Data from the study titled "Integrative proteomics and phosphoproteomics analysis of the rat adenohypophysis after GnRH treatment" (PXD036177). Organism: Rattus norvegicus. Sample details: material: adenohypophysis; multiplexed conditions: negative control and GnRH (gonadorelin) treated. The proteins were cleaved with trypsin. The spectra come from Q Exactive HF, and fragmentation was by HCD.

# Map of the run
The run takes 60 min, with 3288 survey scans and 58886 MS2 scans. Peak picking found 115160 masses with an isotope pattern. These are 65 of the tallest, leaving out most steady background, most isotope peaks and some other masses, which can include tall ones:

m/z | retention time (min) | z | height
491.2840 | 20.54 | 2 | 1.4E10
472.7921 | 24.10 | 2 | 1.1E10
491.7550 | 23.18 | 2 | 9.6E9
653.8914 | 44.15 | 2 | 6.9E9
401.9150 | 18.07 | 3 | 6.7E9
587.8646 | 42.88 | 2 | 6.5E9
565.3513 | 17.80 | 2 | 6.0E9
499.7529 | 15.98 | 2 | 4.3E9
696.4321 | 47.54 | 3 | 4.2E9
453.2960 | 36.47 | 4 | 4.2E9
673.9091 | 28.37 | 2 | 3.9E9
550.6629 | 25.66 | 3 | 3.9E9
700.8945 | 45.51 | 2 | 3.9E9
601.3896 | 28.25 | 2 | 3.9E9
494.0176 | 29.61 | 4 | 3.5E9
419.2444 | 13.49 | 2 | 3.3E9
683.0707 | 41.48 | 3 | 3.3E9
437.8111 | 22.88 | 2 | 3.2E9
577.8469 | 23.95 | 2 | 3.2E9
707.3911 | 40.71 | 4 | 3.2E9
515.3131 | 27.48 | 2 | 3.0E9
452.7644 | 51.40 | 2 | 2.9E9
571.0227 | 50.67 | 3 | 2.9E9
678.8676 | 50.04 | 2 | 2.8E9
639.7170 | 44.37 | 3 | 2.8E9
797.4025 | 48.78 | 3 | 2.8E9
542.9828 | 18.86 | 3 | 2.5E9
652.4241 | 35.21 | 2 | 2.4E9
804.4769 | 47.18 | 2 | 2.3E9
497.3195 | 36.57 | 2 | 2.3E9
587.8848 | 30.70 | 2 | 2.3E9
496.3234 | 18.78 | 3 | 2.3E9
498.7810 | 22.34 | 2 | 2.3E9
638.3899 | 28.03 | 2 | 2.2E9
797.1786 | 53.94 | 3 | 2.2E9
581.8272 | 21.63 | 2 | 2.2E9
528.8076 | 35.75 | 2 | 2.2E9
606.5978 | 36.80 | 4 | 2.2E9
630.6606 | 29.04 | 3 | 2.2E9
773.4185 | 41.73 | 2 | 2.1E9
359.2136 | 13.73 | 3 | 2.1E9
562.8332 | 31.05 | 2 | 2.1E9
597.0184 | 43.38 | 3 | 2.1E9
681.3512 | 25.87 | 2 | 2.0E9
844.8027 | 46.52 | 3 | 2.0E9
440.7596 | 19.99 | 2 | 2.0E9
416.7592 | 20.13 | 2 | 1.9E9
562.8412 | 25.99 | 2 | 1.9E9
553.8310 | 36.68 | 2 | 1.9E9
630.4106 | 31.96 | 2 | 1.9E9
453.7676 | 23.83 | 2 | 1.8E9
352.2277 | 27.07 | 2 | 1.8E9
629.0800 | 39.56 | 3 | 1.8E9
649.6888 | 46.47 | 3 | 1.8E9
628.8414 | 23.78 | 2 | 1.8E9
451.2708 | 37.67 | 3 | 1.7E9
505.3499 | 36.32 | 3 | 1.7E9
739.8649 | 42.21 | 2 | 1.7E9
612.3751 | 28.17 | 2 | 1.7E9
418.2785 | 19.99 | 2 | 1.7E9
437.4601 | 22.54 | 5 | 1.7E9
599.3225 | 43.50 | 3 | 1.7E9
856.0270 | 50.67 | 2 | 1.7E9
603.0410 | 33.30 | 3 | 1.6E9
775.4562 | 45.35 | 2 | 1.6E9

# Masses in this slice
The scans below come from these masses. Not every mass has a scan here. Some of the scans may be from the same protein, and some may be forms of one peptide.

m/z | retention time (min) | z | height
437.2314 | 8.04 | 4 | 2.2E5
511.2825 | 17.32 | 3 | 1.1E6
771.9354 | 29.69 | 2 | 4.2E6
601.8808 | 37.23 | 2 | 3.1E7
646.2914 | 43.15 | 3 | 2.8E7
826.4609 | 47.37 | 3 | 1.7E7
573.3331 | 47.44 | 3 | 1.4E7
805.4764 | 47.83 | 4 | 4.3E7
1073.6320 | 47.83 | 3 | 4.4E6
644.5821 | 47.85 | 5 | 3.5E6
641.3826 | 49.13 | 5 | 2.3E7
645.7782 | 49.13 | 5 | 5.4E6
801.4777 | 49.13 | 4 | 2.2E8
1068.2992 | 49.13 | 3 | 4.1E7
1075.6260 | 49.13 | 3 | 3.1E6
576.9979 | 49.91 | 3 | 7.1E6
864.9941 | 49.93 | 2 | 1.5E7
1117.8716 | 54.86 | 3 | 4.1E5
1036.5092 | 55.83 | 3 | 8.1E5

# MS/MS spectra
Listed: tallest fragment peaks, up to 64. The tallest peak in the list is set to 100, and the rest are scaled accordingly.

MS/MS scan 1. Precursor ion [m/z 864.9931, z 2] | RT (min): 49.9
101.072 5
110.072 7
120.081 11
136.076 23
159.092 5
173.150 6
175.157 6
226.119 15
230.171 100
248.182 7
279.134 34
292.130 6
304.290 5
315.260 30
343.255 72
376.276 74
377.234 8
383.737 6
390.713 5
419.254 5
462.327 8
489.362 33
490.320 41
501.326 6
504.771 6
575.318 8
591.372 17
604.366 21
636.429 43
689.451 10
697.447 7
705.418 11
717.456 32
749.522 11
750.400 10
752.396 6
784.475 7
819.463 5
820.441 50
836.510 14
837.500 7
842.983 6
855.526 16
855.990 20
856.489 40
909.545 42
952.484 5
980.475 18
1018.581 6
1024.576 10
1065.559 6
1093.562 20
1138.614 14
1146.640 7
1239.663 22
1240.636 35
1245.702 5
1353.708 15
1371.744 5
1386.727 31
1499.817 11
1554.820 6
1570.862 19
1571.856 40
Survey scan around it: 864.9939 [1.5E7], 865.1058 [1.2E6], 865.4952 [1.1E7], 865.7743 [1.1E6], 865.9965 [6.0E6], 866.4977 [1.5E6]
First choice: [TMT6plex]-LFTNDC[Carbamidomethyl]IFLK[TMT6plex]
Est. probability: 99%
Annotation: {"imm. F": 120.081, "whole tag": 230.171, "a1": 315.260, "b1": 343.255, "y1": 376.276, "a2": 462.327, "y2": 489.362, "b2": 490.320, "b3": 591.372, "y3": 636.429, "b4": 705.418, "y4": 749.522, "b5": 820.441, "parent-H2O^2+": 855.990, "parent-NH3^2+": 856.489, "y5": 909.545, "a6": 952.484, "b6": 980.475, "y6": 1024.576, "a7": 1065.559, "b7": 1093.562, "y7": 1138.614, "y8": 1239.663, "b8": 1240.636, "b9": 1353.708, "y9": 1386.727}

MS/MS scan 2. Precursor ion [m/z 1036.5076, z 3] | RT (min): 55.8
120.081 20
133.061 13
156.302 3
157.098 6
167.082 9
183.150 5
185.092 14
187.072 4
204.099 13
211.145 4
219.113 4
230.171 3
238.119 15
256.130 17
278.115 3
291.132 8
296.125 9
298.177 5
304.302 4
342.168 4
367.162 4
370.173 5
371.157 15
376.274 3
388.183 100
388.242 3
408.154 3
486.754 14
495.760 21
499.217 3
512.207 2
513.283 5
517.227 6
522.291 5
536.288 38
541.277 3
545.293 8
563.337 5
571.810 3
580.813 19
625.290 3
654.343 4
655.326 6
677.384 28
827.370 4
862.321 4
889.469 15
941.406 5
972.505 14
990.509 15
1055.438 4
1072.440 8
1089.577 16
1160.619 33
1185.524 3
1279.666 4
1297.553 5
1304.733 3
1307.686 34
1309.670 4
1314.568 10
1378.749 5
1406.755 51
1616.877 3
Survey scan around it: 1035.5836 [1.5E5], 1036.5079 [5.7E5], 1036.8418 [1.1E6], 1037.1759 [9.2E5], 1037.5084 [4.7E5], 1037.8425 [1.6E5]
First choice: [TMT6plex]-IGYNPDTVAFVPISGWNGDNMLEPSAN
Est. probability: 99%
Annotation: {"imm. F": 120.081, "y1": 133.061, "internal PS-CO": 157.098, "internal PS-H2O": 167.082, "internal PI-CO": 183.150, "internal PS": 185.092, "y2-NH3": 187.072, "y2": 204.099, "internal PI": 211.145, "internal AF": 219.113, "whole tag": 230.171, "internal PSA-H2O": 238.119, "internal PSA": 256.130, "internal YN": 278.115, "y3": 291.132, "internal PIS": 298.177, "y4-H2O": 370.173, "y4-NH3": 371.157, "y4": 388.183, "y5-H2O": 499.217, "y5": 517.227, "internal PISGW": 541.277, "b3": 563.337, "internal PISGWN": 655.326, "b4": 677.384, "b6": 889.469, "b7-H2O": 972.505, "b7": 990.509, "b8": 1089.577, "b9": 1160.619, "b10": 1307.686, "b11": 1406.755, "b13": 1616.877}

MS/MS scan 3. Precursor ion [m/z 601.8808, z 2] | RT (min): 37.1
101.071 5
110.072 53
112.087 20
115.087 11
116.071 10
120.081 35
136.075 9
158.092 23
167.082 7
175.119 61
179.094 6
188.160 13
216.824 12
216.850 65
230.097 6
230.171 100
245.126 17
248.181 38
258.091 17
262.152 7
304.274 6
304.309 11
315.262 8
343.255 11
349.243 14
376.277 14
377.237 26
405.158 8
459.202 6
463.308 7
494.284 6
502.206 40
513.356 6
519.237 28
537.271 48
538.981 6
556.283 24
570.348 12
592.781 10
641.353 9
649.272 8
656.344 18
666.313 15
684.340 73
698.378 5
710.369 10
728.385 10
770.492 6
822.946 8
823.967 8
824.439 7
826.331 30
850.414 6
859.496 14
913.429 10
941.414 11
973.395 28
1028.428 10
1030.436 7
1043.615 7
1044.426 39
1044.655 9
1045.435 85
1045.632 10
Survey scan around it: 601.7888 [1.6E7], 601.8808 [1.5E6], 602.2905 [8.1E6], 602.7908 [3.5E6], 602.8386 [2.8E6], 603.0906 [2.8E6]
First choice: no confident match

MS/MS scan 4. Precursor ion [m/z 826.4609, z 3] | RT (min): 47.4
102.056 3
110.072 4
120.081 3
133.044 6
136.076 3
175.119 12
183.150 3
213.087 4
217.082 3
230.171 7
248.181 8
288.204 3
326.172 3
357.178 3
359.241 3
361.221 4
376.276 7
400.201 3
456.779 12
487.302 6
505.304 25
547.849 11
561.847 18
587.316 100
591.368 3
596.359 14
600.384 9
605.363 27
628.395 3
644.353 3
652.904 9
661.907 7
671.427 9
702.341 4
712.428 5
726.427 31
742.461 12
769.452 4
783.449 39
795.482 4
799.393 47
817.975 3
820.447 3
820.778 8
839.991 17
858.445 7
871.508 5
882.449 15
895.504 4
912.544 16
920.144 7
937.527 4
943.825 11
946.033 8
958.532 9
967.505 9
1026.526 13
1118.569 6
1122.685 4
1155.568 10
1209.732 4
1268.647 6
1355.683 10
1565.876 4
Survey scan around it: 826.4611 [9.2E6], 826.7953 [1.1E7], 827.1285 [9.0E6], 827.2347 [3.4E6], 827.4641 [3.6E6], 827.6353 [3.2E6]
First choice: [TMT6plex]-RLEGLNPLSLENLPDPEVSR
Est. probability: 99%
Annotation: {"imm. E": 102.056, "y1": 175.119, "internal PD": 213.087, "whole tag": 230.171, "internal LPD": 326.172, "internal LEN": 357.178, "y3": 361.221, "y7^2+": 400.201, "b6^2+": 456.779, "b7^2+": 505.304, "b8^2+": 561.847, "y5": 587.316, "b9-H2O^2+": 596.359, "b9^2+": 605.363, "b3": 628.395, "b10-H2O^2+": 652.904, "b10^2+": 661.907, "y6": 702.341, "b11^2+": 726.427, "b12^2+": 783.449, "y7": 799.393, "parent-H2O^3+": 820.447, "parent-NH3^3+": 820.778, "b13^2+": 839.991, "b6": 912.544, "b15-NH3^2+": 937.527, "b15^2+": 946.033, "y9": 1026.526, "b8": 1122.685, "y10": 1155.568, "b9": 1209.732, "y11": 1268.647, "y12": 1355.683, "b12": 1565.876}

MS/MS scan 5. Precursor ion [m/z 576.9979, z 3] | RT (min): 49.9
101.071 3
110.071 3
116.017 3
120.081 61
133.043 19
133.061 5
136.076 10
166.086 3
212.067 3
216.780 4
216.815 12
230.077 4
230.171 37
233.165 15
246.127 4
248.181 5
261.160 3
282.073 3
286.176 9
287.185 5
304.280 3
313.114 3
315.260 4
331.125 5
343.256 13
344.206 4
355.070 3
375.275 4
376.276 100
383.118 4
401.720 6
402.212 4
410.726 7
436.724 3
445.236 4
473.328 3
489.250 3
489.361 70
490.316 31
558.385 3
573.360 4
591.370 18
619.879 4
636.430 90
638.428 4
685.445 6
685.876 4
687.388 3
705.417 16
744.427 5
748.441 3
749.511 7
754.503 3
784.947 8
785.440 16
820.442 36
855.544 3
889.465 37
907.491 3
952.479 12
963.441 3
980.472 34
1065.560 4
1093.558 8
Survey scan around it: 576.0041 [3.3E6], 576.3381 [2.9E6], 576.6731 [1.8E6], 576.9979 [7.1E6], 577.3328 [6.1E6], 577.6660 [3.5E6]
The same neutral mass as scan 1, in a different charge state and at about the same time. The peaks in common include scan 1's b4, b5, b6, b7, y1, y2, y3 and y4.
First choice: [TMT6plex]-LFTNDC[Carbamidomethyl]IFLK[TMT6plex]
Est. probability: 99%
Annotation: {"imm. F": 120.081, "imm. C(cam)": 133.043, "internal ND": 230.077, "whole tag": 230.171, "internal IF-CO": 233.165, "internal IF": 261.160, "internal TND-H2O": 313.114, "a1": 315.260, "internal TND": 331.125, "b1": 343.256, "y1": 376.276, "y2": 489.361, "b3-H2O": 573.360, "b3": 591.370, "y3": 636.430, "b4": 705.417, "y4": 749.511, "b5": 820.442, "a6": 952.479, "b6-NH3": 963.441, "b6": 980.472, "a7": 1065.560, "b7": 1093.558}

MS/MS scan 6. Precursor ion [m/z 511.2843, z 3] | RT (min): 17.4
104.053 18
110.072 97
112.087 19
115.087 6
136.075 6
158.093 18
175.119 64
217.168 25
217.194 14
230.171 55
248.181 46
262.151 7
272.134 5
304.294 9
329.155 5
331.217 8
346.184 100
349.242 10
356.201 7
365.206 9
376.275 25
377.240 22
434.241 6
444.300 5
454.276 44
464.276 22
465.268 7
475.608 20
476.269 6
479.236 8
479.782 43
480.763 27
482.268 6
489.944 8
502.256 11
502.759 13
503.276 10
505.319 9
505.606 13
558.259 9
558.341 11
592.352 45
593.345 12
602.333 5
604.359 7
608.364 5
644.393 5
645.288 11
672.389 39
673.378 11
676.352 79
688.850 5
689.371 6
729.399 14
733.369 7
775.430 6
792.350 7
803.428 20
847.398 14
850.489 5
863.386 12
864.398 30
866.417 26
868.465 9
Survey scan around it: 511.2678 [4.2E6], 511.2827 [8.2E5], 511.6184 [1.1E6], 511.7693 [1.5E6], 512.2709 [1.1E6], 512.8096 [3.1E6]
First choice: [TMT6plex]-TLNNMHSEK[TMT6plex]
Est. probability: 99%
Annotation: {"imm. M": 104.053, "imm. H": 110.072, "whole tag": 230.171, "b1": 331.217, "y4-H2O^2+": 356.201, "y4^2+": 365.206, "y1": 376.275, "b2": 444.300, "y6-NH3^2+": 479.236, "y2": 505.319, "parent-NH3^3+": 505.606, "b3": 558.341, "y3": 592.352, "a4": 644.393, "b4": 672.389, "y4": 729.399, "a5": 775.430, "b5": 803.428}
Probable co-eluting peptide: [TMT6plex]-FSPDGNR, charge 2, m/z 511.27; its peaks: y1 175.119, y3 346.184, y5 558.259, b4 676.352, b5 733.369

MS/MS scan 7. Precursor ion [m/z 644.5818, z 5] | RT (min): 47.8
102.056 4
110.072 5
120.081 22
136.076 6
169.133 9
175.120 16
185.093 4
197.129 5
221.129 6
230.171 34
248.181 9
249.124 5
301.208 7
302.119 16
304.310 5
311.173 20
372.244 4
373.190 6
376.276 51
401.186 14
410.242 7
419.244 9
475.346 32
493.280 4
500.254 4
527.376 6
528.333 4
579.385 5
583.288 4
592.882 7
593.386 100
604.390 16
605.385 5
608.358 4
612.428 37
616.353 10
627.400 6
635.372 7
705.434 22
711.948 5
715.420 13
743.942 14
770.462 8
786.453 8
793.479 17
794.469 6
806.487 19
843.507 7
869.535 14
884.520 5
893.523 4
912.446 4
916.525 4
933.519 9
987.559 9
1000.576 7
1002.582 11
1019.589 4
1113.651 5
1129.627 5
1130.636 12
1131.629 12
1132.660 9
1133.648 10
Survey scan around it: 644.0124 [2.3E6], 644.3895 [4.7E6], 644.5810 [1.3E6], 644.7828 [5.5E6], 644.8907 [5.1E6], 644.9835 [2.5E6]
First choice: [TMT6plex]-VETGVLK[TMT6plex]PGM[Oxidation]VVTFAPVNVTTEVK[TMT6plex]
Est. probability: 98%
Annotation: {"imm. E": 102.056, "imm. F": 120.081, "internal PV-CO": 169.133, "internal PV": 197.129, "internal TF-CO": 221.129, "whole tag": 230.171, "internal TF": 249.124, "internal PGM[Oxidation]": 302.119, "internal PVN": 311.173, "y1": 376.276, "internal PGM[Oxidation]V": 401.186, "internal PVNV": 410.242, "y2": 475.346, "internal PGM[Oxidation]VV": 500.254, "b7^2+": 593.386, "y3": 604.390, "y9^2+": 608.358, "b4": 616.353, "y10-NH3^2+": 635.372, "y4": 705.434, "b5": 715.420, "b10^2+": 743.942, "b11^2+": 793.479, "y5": 806.487, "b13-H2O^2+": 884.520, "b13^2+": 893.523, "b15^2+": 1002.582, "y7": 1019.589}

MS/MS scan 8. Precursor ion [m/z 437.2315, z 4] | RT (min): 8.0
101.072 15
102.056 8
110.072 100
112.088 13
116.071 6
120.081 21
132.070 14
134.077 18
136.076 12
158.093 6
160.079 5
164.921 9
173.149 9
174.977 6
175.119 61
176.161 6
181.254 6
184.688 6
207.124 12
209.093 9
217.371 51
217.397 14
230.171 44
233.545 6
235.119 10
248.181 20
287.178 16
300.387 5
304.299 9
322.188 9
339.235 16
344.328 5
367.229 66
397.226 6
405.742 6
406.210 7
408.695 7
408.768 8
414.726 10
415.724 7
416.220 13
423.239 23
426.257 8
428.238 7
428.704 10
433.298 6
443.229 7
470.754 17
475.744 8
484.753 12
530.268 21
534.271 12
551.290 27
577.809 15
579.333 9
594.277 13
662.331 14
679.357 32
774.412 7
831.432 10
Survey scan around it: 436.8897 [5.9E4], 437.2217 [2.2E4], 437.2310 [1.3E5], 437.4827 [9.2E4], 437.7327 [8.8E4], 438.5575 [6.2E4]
First choice: [TMT6plex]-HPHTEHVQQTFR
Est. probability: 99%
Annotation: {"imm. Q": 101.072, "imm. E": 102.056, "imm. H": 110.072, "imm. R-NH3": 112.088, "imm. F": 120.081, "y1-NH3": 158.093, "y1": 175.119, "internal PH-CO": 207.124, "whole tag": 230.171, "internal PH": 235.119, "y2": 322.188, "a1": 339.235, "b1": 367.229, "y3-NH3": 406.210, "b5^2+": 416.220, "y3": 423.239, "b6-H2O^2+": 475.744, "b6^2+": 484.753, "y4-NH3": 534.271, "y4": 551.290, "b9^2+": 662.331, "y5": 679.357, "b5": 831.432}

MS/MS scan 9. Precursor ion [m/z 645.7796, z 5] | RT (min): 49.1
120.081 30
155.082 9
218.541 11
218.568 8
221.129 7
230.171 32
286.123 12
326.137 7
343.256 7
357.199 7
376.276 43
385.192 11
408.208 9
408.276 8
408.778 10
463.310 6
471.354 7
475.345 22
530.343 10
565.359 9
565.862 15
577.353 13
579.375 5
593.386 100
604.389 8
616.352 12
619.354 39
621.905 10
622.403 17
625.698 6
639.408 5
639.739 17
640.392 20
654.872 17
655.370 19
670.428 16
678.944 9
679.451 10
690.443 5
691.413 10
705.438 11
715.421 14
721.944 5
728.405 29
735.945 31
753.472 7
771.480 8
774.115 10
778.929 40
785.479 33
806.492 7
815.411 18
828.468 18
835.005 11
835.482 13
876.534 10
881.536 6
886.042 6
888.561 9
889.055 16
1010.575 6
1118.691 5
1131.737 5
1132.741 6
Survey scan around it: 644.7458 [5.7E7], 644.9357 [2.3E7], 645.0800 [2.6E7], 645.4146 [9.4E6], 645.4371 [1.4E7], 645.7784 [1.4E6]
First choice: none found

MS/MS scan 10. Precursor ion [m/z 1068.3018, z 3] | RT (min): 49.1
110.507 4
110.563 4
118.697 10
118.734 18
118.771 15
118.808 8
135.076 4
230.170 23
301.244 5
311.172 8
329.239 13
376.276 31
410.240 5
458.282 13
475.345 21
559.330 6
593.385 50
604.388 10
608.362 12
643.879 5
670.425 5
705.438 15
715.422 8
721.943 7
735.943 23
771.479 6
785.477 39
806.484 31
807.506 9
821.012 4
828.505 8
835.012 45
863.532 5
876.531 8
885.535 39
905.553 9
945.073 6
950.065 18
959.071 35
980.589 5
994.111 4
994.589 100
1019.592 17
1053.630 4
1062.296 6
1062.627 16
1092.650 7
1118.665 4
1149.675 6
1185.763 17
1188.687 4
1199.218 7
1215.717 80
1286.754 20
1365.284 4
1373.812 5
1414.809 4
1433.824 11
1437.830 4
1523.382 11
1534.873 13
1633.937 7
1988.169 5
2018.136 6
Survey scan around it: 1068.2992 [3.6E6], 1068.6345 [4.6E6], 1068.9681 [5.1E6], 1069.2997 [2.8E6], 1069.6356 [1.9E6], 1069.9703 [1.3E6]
Compared with scan 7, this peptide measures about 15.99 Da lighter. Recurring here: that scan's b7^2+, y1, y2, y3, y4, y5, y7 and y9^2+. Moved by the same mass, divided by the ion's charge: that scan's b10^2+ to 735.943, b11^2+ to 785.477, b13^2+ to 885.535, b15^2+ to 994.589.
First choice: [TMT6plex]-VETGVLK[TMT6plex]PGMVVTFAPVNVTTEVK[TMT6plex]
Est. probability: 99%
Annotation: {"whole tag": 230.170, "a1": 301.244, "internal PVN": 311.172, "b1": 329.239, "y1": 376.276, "internal PVNV": 410.240, "b2": 458.282, "y2": 475.345, "b3": 559.330, "b7^2+": 593.385, "y3": 604.388, "y9^2+": 608.362, "y10^2+": 643.879, "b9^2+": 670.425, "y4": 705.438, "b5": 715.422, "b10^2+": 735.943, "b11^2+": 785.477, "y5": 806.484, "b6": 828.505, "b12^2+": 835.012, "b13-H2O^2+": 876.531, "b13^2+": 885.535, "y6": 905.553, "b14-H2O^2+": 950.065, "b14^2+": 959.071, "b15^2+": 994.589, "y7": 1019.592, "parent-H2O^3+": 1062.296, "parent-NH3^3+": 1062.627, "b17^2+": 1092.650, "y8": 1118.665, "b18^2+": 1149.675, "b7": 1185.763, "y9": 1215.717, "y10": 1286.754, "y11": 1433.824, "y23^2+": 1437.830, "y12": 1534.873, "y13": 1633.937, "b15": 1988.169, "y17": 2018.136}

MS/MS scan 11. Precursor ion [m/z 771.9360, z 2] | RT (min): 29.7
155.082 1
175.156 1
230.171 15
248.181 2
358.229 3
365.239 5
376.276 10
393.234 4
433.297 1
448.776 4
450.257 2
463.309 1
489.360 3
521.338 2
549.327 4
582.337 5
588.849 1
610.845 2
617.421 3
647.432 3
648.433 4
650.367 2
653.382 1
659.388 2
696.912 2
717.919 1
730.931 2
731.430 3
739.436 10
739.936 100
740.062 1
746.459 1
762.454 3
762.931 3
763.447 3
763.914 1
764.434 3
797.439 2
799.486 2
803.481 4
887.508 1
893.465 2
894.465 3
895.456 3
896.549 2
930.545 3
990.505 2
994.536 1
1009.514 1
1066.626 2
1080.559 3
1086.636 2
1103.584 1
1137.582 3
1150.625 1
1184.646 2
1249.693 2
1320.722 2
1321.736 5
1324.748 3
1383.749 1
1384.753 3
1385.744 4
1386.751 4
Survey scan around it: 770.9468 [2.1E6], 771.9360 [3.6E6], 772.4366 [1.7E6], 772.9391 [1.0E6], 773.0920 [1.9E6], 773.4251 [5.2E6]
First choice: [TMT6plex]-YGVTM[Oxidation]EQIK[TMT6plex]
Est. probability: 90%
Annotation: {"whole tag": 230.171, "a1": 365.239, "y1": 376.276, "b1": 393.234, "b2": 450.257, "y2": 489.360, "a3": 521.338, "b3": 549.327, "y3": 617.421, "b4": 650.367, "parent-CH4SO^2+": 739.936, "y4": 746.459, "parent-H2O^2+": 762.931, "y6-CH4SO": 930.545, "b7-CH4SO": 990.505, "y6": 994.536, "y8-CH4SO": 1086.636, "y8": 1150.625}

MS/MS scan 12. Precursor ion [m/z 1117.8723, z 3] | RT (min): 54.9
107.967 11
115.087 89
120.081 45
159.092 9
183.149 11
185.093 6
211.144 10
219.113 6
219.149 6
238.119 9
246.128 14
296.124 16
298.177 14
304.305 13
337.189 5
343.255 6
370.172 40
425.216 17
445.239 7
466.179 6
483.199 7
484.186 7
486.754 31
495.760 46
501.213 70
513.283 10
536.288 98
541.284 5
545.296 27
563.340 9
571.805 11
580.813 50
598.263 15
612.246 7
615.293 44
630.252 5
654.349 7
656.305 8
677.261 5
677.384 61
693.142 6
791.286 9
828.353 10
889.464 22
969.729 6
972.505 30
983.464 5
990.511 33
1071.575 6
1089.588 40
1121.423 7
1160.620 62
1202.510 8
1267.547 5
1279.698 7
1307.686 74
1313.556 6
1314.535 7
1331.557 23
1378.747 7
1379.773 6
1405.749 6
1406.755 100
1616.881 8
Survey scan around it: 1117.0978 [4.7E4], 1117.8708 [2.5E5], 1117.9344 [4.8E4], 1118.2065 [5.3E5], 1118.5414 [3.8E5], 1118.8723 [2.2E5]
Against scan 2, the neutral mass is about 244.09 Da heavier. Shared peaks include that scan's b4, b6, b7, b8, b9, b10, b11 and b13.
First choice: [TMT6plex]-IGYNPDTVAFVPISGWNGDNM[Oxidation]LEPSANMP
Est. probability: 60%
Close rivals: [TMT6plex]-IGYNPDTVAFVPISGW[Oxidation]NGDNMLEPSANMP (15%); [TMT6plex]-IGYNPDTVAFVPISGWNGDNMLEPSANM[Oxidation]P (5%); [TMT6plex]-IGYNPDTVAFVP[Oxidation]ISGWNGDNMLEPSANMP (5%)
The peaks do not settle the modification site.
Annotation (best match): {"imm. F": 120.081, "imm. W": 159.092, "internal PI-CO": 183.149, "internal PS": 185.093, "internal PI": 211.144, "internal AF": 219.113, "internal PIS": 298.177, "b1": 343.255, "internal PSAN": 370.172, "y5-H2O": 501.213, "b3": 563.340, "y6-H2O": 598.263, "b4": 677.384, "b6": 889.464, "b7-H2O": 972.505, "b7": 990.511, "b8-H2O": 1071.575, "b8": 1089.588, "b9": 1160.620, "a10": 1279.698, "b10": 1307.686, "b11": 1406.755, "b13": 1616.881}

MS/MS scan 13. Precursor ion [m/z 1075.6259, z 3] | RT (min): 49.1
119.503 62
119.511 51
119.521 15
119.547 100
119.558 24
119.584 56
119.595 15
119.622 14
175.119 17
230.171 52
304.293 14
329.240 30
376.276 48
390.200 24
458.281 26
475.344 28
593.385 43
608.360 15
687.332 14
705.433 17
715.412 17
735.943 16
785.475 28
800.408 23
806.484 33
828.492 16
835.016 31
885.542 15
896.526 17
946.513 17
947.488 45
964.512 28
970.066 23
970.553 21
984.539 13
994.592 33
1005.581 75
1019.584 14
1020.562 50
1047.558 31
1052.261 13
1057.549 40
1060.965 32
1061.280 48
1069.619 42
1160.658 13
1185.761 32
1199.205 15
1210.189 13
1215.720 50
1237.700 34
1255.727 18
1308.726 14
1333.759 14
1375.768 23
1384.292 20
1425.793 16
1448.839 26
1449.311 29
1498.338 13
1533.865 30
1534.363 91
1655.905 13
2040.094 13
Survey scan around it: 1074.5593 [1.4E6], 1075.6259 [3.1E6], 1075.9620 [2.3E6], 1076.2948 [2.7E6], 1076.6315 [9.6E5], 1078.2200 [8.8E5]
First choice: no peptide assigned

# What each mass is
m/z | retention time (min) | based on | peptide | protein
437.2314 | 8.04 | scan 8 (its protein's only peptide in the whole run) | [TMT6plex]-HPHTEHVQQTFR | Hspb7 (rests on one peptide)
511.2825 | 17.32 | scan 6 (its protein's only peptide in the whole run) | [TMT6plex]-TLNNMHSEK[TMT6plex] | Nr1d1 (rests on one peptide)
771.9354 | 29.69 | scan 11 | [TMT6plex]-YGVTM[Oxidation]EQIK[TMT6plex] | Lysmd2
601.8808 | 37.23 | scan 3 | unassigned | -
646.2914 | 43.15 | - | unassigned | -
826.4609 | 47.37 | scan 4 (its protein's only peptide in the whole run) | [TMT6plex]-RLEGLNPLSLENLPDPEVSR | Ccdc86 (rests on one peptide)
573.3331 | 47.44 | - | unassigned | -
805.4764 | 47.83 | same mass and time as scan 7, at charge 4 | [TMT6plex]-VETGVLK[TMT6plex]PGM[Oxidation]VVTFAPVNVTTEVK[TMT6plex] | Eef1a1
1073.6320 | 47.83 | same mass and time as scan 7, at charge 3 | [TMT6plex]-VETGVLK[TMT6plex]PGM[Oxidation]VVTFAPVNVTTEVK[TMT6plex] | Eef1a1
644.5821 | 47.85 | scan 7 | [TMT6plex]-VETGVLK[TMT6plex]PGM[Oxidation]VVTFAPVNVTTEVK[TMT6plex] | Eef1a1
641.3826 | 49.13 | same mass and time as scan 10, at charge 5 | [TMT6plex]-VETGVLK[TMT6plex]PGMVVTFAPVNVTTEVK[TMT6plex] | Eef1a1
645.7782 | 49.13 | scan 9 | unassigned | -
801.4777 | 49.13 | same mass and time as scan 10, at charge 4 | [TMT6plex]-VETGVLK[TMT6plex]PGMVVTFAPVNVTTEVK[TMT6plex] | Eef1a1
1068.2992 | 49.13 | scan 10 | [TMT6plex]-VETGVLK[TMT6plex]PGMVVTFAPVNVTTEVK[TMT6plex] | Eef1a1
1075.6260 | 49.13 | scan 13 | unassigned | -
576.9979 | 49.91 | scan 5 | [TMT6plex]-LFTNDC[Carbamidomethyl]IFLK[TMT6plex] | Lysmd2
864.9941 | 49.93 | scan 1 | [TMT6plex]-LFTNDC[Carbamidomethyl]IFLK[TMT6plex] | Lysmd2
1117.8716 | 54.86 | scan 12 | [TMT6plex]-IGYNPDTVAFVPISGWNGDNM[Oxidation]LEPSANMP (site uncertain) | Eef1a1
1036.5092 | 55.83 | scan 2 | [TMT6plex]-IGYNPDTVAFVPISGWNGDNMLEPSAN | Eef1a1

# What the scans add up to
- Scans 1, 5 and 11: 2 peptides of LysM and putative peptidoglycan-binding domain-containing protein 2 (Lysmd2, A0A8J8XSR6). These scans cover residues 221-229 and 234-243 of its 348 residues.
- Scans 2, 7, 10 and 12: 3 peptides of Elongation factor 1-alpha 1 (Eef1a1, P62630). These scans cover residues 181-209 and 267-290 of its 462 residues.